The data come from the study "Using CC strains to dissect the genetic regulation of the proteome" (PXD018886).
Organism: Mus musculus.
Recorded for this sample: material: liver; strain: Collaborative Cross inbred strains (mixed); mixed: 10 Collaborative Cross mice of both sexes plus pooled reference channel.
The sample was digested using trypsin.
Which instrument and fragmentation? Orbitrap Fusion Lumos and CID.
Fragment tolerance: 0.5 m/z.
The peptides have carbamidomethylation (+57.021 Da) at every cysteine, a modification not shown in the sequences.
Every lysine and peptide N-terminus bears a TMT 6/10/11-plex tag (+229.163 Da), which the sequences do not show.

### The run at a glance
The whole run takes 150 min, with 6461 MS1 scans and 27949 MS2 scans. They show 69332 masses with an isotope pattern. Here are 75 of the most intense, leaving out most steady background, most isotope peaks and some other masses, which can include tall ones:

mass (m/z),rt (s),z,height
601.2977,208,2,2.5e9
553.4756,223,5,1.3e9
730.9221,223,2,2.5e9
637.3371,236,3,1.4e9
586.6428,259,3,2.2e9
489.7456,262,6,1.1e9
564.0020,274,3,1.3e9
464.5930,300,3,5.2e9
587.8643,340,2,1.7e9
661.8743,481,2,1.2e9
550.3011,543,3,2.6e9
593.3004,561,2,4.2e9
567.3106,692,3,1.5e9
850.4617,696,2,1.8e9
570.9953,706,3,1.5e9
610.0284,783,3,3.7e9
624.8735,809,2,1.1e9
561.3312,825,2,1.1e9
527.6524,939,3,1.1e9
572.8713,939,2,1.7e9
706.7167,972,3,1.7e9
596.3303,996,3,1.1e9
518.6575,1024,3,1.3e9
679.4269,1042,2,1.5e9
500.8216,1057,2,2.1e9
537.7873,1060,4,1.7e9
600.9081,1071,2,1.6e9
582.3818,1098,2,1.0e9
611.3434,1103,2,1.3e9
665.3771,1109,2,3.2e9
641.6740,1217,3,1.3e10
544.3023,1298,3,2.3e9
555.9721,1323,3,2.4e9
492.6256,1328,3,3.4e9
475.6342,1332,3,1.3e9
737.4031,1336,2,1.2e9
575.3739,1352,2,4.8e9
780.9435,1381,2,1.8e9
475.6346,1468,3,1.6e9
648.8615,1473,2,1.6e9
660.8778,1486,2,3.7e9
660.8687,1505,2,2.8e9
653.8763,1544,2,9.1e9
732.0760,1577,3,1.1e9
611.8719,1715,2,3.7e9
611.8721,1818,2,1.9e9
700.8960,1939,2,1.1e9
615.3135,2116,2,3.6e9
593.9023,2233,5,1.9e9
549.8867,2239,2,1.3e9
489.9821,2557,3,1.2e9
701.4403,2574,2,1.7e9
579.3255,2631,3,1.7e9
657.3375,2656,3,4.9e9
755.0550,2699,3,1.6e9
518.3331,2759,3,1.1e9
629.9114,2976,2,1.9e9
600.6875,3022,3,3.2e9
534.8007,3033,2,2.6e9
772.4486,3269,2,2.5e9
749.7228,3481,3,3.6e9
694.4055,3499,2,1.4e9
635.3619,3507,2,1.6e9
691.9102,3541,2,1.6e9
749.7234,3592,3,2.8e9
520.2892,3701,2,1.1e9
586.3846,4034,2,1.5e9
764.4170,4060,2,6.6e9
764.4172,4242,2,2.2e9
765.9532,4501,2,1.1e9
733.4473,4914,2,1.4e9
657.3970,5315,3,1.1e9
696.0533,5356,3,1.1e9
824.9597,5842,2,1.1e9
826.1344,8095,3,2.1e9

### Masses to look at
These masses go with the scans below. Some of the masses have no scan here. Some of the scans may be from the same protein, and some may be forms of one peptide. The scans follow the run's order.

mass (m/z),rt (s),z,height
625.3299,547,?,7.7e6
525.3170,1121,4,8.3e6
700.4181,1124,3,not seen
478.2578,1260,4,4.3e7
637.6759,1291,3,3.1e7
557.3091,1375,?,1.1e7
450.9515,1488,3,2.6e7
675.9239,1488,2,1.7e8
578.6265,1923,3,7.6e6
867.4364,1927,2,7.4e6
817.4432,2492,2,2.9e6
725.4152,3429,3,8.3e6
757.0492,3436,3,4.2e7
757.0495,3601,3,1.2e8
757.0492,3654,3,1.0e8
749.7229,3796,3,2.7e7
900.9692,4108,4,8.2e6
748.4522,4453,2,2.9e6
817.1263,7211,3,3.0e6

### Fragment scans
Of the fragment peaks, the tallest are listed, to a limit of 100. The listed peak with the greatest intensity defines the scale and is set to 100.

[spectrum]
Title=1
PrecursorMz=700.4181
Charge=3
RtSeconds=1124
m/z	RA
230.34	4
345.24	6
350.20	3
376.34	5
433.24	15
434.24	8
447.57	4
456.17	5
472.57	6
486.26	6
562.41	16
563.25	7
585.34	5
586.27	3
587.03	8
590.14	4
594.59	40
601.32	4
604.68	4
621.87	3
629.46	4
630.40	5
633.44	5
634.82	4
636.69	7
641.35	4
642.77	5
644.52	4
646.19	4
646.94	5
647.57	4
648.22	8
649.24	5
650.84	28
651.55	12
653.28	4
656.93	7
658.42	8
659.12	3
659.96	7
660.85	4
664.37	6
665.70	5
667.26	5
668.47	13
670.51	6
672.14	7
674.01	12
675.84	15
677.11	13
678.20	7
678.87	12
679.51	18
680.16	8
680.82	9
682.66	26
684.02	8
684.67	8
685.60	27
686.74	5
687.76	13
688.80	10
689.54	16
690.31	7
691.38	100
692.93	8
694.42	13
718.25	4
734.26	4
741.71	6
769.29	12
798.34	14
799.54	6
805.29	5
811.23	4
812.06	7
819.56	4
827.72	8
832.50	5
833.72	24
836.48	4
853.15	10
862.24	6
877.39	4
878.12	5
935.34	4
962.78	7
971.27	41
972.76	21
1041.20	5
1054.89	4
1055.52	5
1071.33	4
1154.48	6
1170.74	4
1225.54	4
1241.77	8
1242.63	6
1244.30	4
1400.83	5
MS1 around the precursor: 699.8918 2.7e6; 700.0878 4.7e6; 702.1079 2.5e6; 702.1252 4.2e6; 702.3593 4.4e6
Hits:
- DIKGVSEIVHEGK selected as M+1 (fairly confident)
From: Fatty acid-binding protein, liver (Fabp1, P12710)
Fragment assignments: 376.34 [y1] | 433.24 [y2] | 562.41 [y3] | 798.34 [y5] | 456.17 [y6(2+)] | 345.24 [b1] | 971.27 [b5] | 594.59 [b7(2+)] | 650.84 [b8(2+)] | 769.29 [b10(2+)] | 833.72 [b11(2+)] | 691.38 [b9-H2O(2+)] | 853.15 [b12-H2O(2+)] | 694.42 [precursor-H2O(3+)] | 563.25 [y3 isotope]

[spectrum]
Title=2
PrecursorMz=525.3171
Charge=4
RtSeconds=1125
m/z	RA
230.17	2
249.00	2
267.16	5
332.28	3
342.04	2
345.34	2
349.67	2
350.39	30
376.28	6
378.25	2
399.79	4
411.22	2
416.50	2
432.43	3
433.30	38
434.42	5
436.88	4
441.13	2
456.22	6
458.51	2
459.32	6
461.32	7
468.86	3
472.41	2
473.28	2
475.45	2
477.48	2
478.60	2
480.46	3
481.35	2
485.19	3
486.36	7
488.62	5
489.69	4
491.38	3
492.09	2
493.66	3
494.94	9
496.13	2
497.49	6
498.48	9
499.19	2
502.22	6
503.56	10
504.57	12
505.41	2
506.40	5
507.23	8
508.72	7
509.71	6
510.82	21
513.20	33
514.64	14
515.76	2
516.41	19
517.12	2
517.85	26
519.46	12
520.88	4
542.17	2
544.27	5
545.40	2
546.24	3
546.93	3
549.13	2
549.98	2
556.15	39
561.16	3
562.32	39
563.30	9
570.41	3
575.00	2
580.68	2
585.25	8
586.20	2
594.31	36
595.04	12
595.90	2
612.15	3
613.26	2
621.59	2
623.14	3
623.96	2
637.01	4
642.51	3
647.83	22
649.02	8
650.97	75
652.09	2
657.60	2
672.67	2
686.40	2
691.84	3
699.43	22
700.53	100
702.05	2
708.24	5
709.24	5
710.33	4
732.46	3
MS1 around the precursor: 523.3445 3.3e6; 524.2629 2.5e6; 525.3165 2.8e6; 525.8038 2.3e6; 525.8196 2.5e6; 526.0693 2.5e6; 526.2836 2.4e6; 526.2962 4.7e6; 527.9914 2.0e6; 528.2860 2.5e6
Hits:
- DIKGVSEIVHEGK (confident)
From: Fatty acid-binding protein, liver (Fabp1, P12710)
Fragment assignments: 376.28 [y1] | 433.30 [y2] | 562.32 [y3] | 699.43 [y4] | 350.39 [y4(2+)] | 594.31 [b7(2+)] | 650.97 [b8(2+)] | 700.53 [b9(2+)] | 513.20 [b10(3+)] | 556.15 [b11(3+)] | 434.42 [y2 isotope] | 563.30 [y3 isotope]

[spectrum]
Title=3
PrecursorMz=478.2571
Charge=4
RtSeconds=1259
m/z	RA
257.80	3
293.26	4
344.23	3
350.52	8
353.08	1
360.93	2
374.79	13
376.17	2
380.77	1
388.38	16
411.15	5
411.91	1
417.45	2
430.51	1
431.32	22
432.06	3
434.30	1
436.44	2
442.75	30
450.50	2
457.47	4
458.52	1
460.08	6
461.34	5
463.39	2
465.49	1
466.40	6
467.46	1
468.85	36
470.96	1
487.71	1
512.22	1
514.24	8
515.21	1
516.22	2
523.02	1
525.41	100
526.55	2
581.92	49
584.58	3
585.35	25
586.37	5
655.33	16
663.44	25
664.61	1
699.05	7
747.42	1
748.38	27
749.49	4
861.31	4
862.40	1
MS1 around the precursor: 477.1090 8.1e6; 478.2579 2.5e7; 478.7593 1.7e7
Hits:
- NLGAYIIDSDHLGHR (confident)
From: Bifunctional coenzyme A synthase (Coasy, Q9DBL7)
Fragment assignments: 411.15 [y7(2+)] | 468.85 [y8(2+)] | 525.41 [y9(2+)] | 350.52 [y9(3+)] | 581.92 [y10(2+)] | 388.38 [y10(3+)] | 663.44 [y11(2+)] | 442.75 [y11(3+)] | 699.05 [y12(2+)] | 344.23 [b1] | 514.24 [b3] | 585.35 [b4] | 748.38 [b5] | 374.79 [b5(2+)] | 431.32 [b6(2+)] | 515.21 [b3 isotope] | 586.37 [b4 isotope] | 749.49 [b5 isotope]

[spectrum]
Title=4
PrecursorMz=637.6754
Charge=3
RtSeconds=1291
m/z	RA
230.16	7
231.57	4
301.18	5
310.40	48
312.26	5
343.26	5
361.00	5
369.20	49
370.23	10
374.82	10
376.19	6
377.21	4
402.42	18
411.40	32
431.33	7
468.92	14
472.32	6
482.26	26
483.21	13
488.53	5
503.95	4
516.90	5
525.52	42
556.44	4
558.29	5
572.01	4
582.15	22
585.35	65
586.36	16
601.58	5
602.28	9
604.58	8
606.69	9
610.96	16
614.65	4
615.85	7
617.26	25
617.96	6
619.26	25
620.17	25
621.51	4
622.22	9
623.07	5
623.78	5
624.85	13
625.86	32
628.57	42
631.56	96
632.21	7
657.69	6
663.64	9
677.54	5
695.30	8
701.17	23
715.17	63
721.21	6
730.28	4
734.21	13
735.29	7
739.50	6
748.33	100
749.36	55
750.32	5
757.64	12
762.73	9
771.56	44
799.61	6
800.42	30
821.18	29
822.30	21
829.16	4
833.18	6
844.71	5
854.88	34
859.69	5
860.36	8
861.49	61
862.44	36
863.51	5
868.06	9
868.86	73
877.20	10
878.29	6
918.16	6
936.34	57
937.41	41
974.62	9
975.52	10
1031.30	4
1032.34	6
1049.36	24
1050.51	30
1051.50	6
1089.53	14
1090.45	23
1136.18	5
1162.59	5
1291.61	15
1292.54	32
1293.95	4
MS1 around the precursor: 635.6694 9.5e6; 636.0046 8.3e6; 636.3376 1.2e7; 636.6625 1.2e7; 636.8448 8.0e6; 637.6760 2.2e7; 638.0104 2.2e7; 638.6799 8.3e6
Hits:
- NLGAYIIDSDHLGHR selected as M+1 (confident)
From: Bifunctional coenzyme A synthase (Coasy, Q9DBL7)
Fragment assignments: 312.26 [y2] | 369.20 [y3] | 482.26 [y4] | 619.26 [y5] | 310.40 [y5(2+)] | 734.21 [y6] | 411.40 [y7(2+)] | 936.34 [y8] | 468.92 [y8(2+)] | 1049.36 [y9] | 525.52 [y9(2+)] | 1162.59 [y10] | 582.15 [y10(2+)] | 663.64 [y11(2+)] | 585.35 [b4] | 748.33 [b5] | 374.82 [b5(2+)] | 861.49 [b6] | 974.62 [b7] | 1089.53 [b8] | 1291.61 [b10] | 715.17 [b11(2+)] | 771.56 [b12(2+)] | 868.86 [b14(2+)] | 602.28 [y5-NH3] | 631.56 [precursor-H2O(3+)] | 370.23 [y3 isotope] | 586.36 [b4 isotope] | 735.29 [y6 isotope] | 749.36 [b5 isotope] | 862.44 [b6 isotope] | 937.41 [y8 isotope]

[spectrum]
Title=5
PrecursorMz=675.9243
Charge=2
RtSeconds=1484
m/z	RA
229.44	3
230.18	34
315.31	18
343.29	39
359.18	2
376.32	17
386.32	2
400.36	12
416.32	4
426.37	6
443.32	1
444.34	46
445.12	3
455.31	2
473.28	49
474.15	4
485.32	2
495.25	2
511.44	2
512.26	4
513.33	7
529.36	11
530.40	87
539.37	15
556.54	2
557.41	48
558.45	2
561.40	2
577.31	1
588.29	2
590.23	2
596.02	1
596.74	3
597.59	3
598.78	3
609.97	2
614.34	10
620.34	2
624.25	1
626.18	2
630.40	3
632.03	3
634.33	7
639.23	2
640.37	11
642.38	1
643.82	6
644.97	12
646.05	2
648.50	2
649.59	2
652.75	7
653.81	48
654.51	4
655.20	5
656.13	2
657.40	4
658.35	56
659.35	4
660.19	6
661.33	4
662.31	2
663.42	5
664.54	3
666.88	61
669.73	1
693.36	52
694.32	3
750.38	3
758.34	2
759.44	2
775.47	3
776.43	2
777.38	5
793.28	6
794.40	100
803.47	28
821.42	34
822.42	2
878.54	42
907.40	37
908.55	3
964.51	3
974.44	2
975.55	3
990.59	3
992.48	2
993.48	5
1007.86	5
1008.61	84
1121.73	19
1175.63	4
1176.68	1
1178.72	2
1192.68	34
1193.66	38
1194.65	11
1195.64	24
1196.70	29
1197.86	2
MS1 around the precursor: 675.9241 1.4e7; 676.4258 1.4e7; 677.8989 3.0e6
Hits:
- LTITYGPK (confident)
From: Fatty acid-binding protein, liver (Fabp1, P12710)
Fragment assignments: 376.32 [y1] | 473.28 [y2] | 530.40 [y3] | 693.36 [y4] | 794.40 [y5] | 907.40 [y6] | 1008.61 [y7] | 343.29 [b1] | 444.34 [b2] | 557.41 [b3] | 658.35 [b4] | 821.42 [b5] | 878.54 [b6] | 975.55 [b7] | 512.26 [y3-H2O] | 513.33 [y3-NH3] | 990.59 [y7-H2O] | 426.37 [b2-H2O] | 539.37 [b3-H2O] | 640.37 [b4-H2O] | 803.47 [b5-H2O] | 315.31 [a1] | 416.32 [a2] | 529.36 [a3] | 666.88 [precursor-H2O(2+)] | 474.15 [y2 isotope] | 558.45 [b3 isotope] | 659.35 [b4 isotope] | 694.32 [y4 isotope] | 822.42 [b5 isotope] | 908.55 [y6 isotope]

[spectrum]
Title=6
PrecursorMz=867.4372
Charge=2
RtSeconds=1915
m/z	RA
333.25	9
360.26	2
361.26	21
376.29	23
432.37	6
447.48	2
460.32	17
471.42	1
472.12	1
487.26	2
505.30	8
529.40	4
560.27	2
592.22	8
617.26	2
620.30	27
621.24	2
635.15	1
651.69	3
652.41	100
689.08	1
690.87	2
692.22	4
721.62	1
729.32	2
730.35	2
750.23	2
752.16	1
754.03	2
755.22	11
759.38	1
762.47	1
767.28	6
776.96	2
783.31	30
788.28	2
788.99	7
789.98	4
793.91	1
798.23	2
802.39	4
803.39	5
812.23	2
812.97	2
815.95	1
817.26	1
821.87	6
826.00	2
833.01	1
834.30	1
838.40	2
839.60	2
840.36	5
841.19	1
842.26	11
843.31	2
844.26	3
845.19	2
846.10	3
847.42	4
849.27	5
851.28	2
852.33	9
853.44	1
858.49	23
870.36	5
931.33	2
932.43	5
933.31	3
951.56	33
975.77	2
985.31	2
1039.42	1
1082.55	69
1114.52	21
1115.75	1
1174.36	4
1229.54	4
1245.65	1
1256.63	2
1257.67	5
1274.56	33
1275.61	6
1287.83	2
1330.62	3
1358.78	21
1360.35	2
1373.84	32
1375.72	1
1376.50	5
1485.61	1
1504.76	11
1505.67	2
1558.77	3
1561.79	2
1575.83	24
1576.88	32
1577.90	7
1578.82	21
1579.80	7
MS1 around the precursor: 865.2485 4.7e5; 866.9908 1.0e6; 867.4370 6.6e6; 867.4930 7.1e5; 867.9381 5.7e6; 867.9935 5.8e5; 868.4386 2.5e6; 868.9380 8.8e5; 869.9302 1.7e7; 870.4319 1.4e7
Hits:
- MVCYSPDFEK (confident)
From: Glutathione S-transferase Mu 2 (Gstm2, P15626)
Fragment assignments: 376.29 [y1] | 505.30 [y2] | 652.41 [y3] | 951.56 [y6] | 1114.52 [y7] | 1274.56 [y8] | 1373.84 [y9] | 361.26 [b1] | 460.32 [b2] | 620.30 [b3] | 783.31 [b4] | 870.36 [b5] | 1082.55 [b7] | 1229.54 [b8] | 1358.78 [b9] | 847.42 [y5-NH3] | 1257.67 [y8-NH3] | 852.33 [b5-H2O] | 333.25 [a1] | 432.37 [a2] | 1330.62 [a9] | 858.49 [precursor-H2O(2+)] | 621.24 [b3 isotope] | 853.44 [b5-H2O isotope] | 1275.61 [y8 isotope]

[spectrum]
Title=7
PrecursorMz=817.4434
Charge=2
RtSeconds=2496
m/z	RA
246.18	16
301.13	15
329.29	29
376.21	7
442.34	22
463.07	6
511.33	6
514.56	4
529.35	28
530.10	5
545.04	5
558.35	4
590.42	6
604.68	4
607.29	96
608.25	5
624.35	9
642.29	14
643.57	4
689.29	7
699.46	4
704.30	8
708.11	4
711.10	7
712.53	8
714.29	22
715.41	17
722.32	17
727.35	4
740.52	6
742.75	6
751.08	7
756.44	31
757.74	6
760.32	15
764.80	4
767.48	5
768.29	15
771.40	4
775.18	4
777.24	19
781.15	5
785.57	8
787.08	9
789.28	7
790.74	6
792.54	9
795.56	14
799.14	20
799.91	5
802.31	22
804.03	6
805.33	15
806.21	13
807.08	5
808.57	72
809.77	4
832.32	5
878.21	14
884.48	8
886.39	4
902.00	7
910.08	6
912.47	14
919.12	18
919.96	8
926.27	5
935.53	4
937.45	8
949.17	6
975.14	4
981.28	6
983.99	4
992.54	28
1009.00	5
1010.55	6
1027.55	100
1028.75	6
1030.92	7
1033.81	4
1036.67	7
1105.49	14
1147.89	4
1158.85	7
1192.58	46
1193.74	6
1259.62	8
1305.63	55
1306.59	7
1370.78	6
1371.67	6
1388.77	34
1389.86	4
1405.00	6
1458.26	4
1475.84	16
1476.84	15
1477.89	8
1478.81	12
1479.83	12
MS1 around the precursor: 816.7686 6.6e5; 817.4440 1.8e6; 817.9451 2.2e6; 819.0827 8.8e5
Hits:
- VLSINGVDMTEAR (confident)
From: Protein scribble homolog (Scrib, Q80U72)
Fragment assignments: 246.18 [y2] | 607.29 [y5] | 722.32 [y6] | 992.54 [y9] | 1105.49 [y10] | 1192.58 [y11] | 1305.63 [y12] | 329.29 [b1] | 442.34 [b2] | 529.35 [b3] | 756.44 [b5] | 912.47 [b7] | 1027.55 [b8] | 1259.62 [b10] | 1388.77 [b11] | 704.30 [y6-H2O] | 511.33 [b3-H2O] | 624.35 [b4-H2O] | 795.56 [b6-H2O] | 1010.55 [b8-NH3] | 1370.78 [b11-H2O] | 301.13 [a1] | 808.57 [precursor-H2O(2+)] | 608.25 [y5 isotope] | 1028.75 [b8 isotope] | 1193.74 [y11 isotope] | 1306.59 [y12 isotope] | 1389.86 [b11 isotope]

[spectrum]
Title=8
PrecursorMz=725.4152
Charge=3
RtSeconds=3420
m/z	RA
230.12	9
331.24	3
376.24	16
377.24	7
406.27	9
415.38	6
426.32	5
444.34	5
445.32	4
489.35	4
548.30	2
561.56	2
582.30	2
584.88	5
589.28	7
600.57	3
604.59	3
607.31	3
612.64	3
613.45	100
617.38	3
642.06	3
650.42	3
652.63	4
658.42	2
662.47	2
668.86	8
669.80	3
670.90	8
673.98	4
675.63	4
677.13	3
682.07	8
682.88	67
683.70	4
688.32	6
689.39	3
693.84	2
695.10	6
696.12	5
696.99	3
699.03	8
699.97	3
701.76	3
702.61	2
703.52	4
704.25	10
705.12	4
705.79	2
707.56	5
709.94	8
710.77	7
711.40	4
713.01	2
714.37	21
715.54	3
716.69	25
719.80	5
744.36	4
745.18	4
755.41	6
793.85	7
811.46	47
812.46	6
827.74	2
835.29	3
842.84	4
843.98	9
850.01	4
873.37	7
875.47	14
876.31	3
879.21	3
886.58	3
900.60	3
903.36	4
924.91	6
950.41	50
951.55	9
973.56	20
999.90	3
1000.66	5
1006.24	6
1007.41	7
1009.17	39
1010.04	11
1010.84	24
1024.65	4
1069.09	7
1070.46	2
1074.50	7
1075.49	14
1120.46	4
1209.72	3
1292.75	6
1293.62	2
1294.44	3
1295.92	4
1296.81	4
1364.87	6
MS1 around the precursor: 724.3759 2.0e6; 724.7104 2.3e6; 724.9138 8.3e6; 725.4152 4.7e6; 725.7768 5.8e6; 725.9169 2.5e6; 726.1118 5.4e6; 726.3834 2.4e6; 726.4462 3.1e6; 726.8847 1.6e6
Hits: unidentified

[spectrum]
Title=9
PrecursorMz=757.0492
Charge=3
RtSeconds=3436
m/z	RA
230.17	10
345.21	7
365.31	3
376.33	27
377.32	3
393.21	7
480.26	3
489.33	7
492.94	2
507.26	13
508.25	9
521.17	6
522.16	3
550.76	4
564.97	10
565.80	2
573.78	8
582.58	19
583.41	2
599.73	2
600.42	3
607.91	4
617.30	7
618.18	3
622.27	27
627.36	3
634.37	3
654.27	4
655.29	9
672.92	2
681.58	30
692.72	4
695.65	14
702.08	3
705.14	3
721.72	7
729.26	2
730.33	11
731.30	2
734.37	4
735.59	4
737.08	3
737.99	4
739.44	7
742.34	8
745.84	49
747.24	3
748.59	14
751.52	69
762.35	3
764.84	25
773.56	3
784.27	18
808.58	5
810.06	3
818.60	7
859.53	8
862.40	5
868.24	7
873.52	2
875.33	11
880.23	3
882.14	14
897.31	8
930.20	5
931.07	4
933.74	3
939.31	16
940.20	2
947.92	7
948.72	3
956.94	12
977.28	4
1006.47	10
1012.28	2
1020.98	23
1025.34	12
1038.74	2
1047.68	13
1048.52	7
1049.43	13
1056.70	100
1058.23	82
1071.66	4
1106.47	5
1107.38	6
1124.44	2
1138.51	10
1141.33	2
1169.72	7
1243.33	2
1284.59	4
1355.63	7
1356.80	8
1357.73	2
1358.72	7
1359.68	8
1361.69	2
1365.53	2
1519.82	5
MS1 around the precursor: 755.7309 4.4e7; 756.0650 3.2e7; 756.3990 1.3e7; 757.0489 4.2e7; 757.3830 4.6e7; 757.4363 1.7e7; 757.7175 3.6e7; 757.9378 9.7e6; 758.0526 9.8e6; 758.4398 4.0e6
Hits: no reliable match

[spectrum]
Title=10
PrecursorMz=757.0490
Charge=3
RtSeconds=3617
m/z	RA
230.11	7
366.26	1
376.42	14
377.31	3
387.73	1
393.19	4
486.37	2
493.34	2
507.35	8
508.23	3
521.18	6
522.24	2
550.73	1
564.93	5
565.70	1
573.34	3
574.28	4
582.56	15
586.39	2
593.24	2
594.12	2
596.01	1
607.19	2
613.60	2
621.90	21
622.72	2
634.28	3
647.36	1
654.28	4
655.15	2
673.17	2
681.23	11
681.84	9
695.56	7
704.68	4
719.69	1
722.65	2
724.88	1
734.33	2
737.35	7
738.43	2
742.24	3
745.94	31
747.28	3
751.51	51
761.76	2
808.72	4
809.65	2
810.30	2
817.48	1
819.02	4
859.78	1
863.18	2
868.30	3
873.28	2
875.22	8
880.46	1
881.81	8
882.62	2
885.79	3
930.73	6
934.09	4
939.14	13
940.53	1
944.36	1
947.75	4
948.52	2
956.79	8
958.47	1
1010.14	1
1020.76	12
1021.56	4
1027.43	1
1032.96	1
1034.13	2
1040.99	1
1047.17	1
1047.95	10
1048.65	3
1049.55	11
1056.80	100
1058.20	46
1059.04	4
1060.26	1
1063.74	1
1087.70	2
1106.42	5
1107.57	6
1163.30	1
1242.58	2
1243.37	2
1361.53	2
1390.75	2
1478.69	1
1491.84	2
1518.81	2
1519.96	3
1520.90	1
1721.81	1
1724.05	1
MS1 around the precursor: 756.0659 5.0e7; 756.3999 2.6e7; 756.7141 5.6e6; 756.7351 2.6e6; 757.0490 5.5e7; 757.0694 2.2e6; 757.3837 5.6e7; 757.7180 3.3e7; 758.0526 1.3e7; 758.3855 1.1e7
Hits: no confident match

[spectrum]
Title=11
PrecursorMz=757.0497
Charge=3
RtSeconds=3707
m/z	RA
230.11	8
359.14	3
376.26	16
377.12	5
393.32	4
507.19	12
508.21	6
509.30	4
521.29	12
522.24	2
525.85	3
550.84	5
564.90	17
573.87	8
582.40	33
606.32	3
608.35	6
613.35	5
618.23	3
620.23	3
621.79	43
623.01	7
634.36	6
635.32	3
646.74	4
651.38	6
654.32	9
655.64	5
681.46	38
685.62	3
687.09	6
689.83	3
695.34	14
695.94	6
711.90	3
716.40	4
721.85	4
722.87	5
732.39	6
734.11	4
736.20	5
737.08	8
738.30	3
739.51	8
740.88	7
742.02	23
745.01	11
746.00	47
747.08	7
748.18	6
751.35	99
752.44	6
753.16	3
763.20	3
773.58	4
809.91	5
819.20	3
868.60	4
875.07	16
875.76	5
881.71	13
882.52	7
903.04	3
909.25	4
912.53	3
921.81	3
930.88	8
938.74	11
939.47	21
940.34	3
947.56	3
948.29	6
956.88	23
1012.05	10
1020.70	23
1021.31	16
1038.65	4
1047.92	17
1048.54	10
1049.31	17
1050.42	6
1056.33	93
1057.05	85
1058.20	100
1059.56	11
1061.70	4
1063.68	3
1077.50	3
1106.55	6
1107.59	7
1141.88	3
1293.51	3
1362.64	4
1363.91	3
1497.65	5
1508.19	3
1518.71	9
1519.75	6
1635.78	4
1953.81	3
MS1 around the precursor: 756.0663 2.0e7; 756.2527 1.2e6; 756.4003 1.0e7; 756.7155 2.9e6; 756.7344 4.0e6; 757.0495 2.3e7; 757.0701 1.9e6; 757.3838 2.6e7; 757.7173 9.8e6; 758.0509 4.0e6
Hits:
- YQLQSQENFEPFMK, carrying a sodium ion in place of a proton (+21.982 Da) at an undetermined site (fairly confident)
From: Fatty acid-binding protein, liver (Fabp1, P12710)
Fragment assignments: 376.26 [y1] | 507.19 [y2] | 654.32 [y3] | 751.35 [y4] | 1049.31 [y6] | 582.40 [y7(2+)] | 646.74 [y8(2+)] | 1635.78 [y11] | 875.07 [y12(2+)] | 393.32 [b1] | 521.29 [b2] | 634.36 [b3] | 1106.55 [b7] | 1518.71 [b10] | 881.71 [b12(2+)] | 947.56 [b13(2+)] | 359.14 [y1-NH3] | 606.32 [a3] | 938.74 [y13(2+) or b13-H2O(2+)] | 377.12 [y1 isotope] | 508.21 [y2 isotope] | 522.24 [b2 isotope] | 635.32 [b3 isotope] | 752.44 [y4 isotope] | 1050.42 [y6 isotope] | 1519.75 [b10 isotope]

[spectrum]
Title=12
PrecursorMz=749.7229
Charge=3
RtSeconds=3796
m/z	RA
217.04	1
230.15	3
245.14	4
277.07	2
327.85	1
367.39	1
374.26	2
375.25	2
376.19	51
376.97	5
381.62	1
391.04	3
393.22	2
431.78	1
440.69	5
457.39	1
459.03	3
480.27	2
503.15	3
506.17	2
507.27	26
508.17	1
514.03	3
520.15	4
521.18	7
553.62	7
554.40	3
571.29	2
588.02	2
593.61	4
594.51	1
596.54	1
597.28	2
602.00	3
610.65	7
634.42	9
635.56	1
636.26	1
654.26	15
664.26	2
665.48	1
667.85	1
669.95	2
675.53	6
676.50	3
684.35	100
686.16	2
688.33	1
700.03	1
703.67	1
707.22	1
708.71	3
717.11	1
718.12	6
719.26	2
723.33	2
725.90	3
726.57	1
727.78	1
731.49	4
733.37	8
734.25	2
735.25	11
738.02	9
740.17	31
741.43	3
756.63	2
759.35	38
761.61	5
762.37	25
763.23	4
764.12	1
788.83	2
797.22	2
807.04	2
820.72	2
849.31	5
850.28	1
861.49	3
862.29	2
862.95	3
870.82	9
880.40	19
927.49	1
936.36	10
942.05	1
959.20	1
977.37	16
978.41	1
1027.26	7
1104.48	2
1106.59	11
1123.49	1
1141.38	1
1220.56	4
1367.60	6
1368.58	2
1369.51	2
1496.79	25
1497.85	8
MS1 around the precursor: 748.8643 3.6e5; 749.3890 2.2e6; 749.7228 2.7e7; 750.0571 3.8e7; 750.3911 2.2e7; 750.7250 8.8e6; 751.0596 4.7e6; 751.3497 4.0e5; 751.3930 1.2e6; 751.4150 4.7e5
Against scan 11, this peptide measures about 21.98 Da lighter. Recurring here: that scan's b2, b3, b7, y1, y2 and y3. Moved by the same mass, divided by the ion's charge: scan 11's b10 to 1496.79, b12(2+) to 870.82, b13(2+) to 936.36, y7(2+) to 571.29.
Hits:
- YQLQSQENFEPFMK (confident)
From: Fatty acid-binding protein, liver (Fabp1, P12710)
Fragment assignments: 376.19 [y1] | 507.27 [y2] | 654.26 [y3] | 880.40 [y5] | 440.69 [y5(2+)] | 571.29 [y7(2+)] | 521.18 [b2] | 634.42 [b3] | 762.37 [b4] | 849.31 [b5] | 977.37 [b6] | 1106.59 [b7] | 553.62 [b7(2+)] | 1220.56 [b8] | 610.65 [b8(2+)] | 1367.60 [b9] | 684.35 [b9(2+)] | 1496.79 [b10] | 870.82 [b12(2+)] | 936.36 [b13(2+)] | 733.37 [y4-H2O] | 735.25 [y10-NH3(2+)] | 503.15 [b2-H2O] | 740.17 [b10-H2O(2+)] | 508.17 [y2 isotope] | 635.56 [b3 isotope] | 734.25 [y4-H2O isotope] | 763.23 [b4 isotope] | 850.28 [b5 isotope] | 978.41 [b6 isotope] | 1368.58 [b9 isotope] | 1497.85 [b10 isotope]

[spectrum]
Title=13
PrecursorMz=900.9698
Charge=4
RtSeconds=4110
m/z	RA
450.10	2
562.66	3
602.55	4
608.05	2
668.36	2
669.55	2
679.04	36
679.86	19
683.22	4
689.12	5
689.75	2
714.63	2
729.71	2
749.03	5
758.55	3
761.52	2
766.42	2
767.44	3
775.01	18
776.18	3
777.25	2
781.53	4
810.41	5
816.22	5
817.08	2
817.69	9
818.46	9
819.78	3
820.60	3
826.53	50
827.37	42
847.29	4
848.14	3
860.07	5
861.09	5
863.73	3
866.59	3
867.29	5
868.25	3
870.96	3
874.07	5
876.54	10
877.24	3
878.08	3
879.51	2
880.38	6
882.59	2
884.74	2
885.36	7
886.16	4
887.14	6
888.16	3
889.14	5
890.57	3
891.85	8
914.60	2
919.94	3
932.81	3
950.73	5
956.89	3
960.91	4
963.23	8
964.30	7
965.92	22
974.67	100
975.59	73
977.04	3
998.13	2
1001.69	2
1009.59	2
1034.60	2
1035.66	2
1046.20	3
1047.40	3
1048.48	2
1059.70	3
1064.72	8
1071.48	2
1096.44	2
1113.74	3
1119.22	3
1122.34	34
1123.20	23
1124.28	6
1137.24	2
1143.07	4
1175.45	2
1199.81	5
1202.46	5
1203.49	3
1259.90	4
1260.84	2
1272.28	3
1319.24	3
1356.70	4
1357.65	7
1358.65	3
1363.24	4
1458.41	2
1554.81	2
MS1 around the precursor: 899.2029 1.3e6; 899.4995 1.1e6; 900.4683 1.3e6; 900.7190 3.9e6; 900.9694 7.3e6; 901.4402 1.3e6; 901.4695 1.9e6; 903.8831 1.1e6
Hits:
- AFAAVPTVHPPENSATQPPTPGPAASPEQLSFR selected as M+2 (fairly confident)
From: Protein scribble homolog (Scrib, Q80U72)
Fragment assignments: 876.54 [y7] | 963.23 [y8] | 679.04 [y13(2+)] | 826.53 [y16(2+)] | 689.12 [b5] | 887.14 [b7] | 974.67 [b17(2+)] | 1122.34 [b20(2+)] | 817.69 [y16-NH3(2+) or y16-H2O(2+)] | 965.92 [b17-NH3(2+) or b17-H2O(2+)] | 888.16 [b7 isotope]

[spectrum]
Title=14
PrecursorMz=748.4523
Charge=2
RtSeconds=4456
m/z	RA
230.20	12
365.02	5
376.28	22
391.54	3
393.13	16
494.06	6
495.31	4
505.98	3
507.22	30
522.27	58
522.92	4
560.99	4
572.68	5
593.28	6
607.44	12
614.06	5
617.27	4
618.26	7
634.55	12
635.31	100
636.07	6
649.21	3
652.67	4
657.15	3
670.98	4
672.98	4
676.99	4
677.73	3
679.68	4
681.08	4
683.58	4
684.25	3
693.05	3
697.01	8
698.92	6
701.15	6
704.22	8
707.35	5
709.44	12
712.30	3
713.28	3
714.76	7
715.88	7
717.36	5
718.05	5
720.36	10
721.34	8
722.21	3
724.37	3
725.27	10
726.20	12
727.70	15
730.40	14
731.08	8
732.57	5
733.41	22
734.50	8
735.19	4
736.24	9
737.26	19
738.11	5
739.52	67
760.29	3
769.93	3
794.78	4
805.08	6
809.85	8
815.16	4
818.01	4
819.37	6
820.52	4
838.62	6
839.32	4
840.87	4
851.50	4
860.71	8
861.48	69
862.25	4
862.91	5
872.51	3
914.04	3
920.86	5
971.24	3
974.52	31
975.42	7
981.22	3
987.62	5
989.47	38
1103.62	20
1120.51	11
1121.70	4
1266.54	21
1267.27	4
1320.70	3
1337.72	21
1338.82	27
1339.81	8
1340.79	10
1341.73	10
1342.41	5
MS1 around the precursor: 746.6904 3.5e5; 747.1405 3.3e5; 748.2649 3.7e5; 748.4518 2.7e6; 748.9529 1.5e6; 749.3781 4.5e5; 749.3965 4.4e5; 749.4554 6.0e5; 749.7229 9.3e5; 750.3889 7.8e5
Hits:
- YELLLQMK (confident)
From: Vacuolar protein sorting-associated protein 37A (Vps37a, Q8CHS8)
Fragment assignments: 376.28 [y1] | 507.22 [y2] | 861.48 [y5] | 974.52 [y6] | 1103.62 [y7] | 393.13 [b1] | 522.27 [b2] | 989.47 [b6] | 1120.51 [b7] | 730.40 [b4-H2O] | 607.44 [a3] | 720.36 [a4] | 635.31 [y3 or b3] | 739.52 [precursor-H2O(2+)] | 975.42 [y6 isotope] | 1121.70 [b7 isotope]

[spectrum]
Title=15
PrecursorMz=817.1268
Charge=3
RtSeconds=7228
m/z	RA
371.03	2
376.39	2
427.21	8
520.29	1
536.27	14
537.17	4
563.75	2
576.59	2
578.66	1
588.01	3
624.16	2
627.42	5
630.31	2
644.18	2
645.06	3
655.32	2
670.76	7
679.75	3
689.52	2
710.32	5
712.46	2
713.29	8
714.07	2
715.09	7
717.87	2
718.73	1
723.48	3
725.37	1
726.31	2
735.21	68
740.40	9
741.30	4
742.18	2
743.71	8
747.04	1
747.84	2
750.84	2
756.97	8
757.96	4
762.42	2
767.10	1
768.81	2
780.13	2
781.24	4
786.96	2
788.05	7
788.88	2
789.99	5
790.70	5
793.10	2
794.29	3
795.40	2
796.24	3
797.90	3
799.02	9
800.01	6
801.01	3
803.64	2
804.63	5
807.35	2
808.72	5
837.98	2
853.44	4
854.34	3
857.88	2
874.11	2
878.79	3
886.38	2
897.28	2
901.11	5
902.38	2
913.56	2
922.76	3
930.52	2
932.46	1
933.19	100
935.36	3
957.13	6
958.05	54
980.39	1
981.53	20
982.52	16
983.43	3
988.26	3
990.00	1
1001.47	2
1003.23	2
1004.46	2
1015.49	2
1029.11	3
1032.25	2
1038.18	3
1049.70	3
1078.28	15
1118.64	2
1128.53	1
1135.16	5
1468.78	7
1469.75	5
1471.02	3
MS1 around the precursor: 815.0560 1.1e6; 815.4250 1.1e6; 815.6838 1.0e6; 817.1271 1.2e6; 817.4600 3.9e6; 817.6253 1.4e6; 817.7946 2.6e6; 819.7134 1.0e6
Hits:
- ILGNLLQPPNERPELPSGLY (fairly confident)
From: Bifunctional coenzyme A synthase (Coasy, Q9DBL7)
Fragment assignments: 536.27 [y5] | 1468.78 [y13] | 735.21 [y13(2+)] | 799.02 [y14(2+)] | 627.42 [b4] | 740.40 [b5] | 853.44 [b6] | 427.21 [b6(2+)] | 981.53 [b7] | 788.05 [b12(2+)] | 901.11 [b14(2+)] | 958.05 [b15(2+)] | 1049.70 [b17(2+)] | 1078.28 [b18(2+)] | 537.17 [y5 isotope] | 741.30 [b5 isotope] | 854.34 [b6 isotope] | 982.52 [b7 isotope] | 1469.75 [y13 isotope]

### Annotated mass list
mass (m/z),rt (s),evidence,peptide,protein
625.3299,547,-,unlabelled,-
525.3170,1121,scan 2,DIKGVSEIVHEGK,Fabp1
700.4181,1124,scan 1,DIKGVSEIVHEGK selected as M+1,Fabp1
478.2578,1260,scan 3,NLGAYIIDSDHLGHR,Coasy
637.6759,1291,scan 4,NLGAYIIDSDHLGHR selected as M+1,Coasy
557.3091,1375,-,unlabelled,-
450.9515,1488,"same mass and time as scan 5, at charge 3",LTITYGPK,Fabp1
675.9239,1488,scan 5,LTITYGPK,Fabp1
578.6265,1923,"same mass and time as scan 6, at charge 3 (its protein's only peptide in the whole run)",MVCYSPDFEK,Gstm2 (rests on one peptide)
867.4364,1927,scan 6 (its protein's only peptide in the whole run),MVCYSPDFEK,Gstm2 (rests on one peptide)
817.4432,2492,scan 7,VLSINGVDMTEAR,Scrib
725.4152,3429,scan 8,unlabelled,-
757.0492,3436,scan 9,unlabelled,-
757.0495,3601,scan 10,unlabelled,-
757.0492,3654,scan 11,YQLQSQENFEPFMK with a sodium ion in place of a proton (+21.982 Da); the site is not settled,Fabp1
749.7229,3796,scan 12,YQLQSQENFEPFMK,Fabp1
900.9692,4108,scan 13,AFAAVPTVHPPENSATQPPTPGPAASPEQLSFR selected as M+2,Scrib
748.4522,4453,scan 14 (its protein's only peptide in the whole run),YELLLQMK,Vps37a (rests on one peptide)
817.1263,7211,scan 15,ILGNLLQPPNERPELPSGLY,Coasy

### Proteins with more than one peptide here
- Scans 1, 2, 5, 11 and 12: 3 peptides of Fatty acid-binding protein, liver (Fabp1, P12710). These scans cover residues 7-20, 34-46 and 50-57 of its 127 residues.
- Scans 3, 4 and 15: 2 peptides of Bifunctional coenzyme A synthase (Coasy, Q9DBL7). These scans cover residues 339-358 and 379-393 of its 563 residues.
- Scans 7 and 13: 2 peptides of Protein scribble homolog (Scrib, Q80U72). These scans cover residues 901-913 and 1334-1366 of its 1665 residues.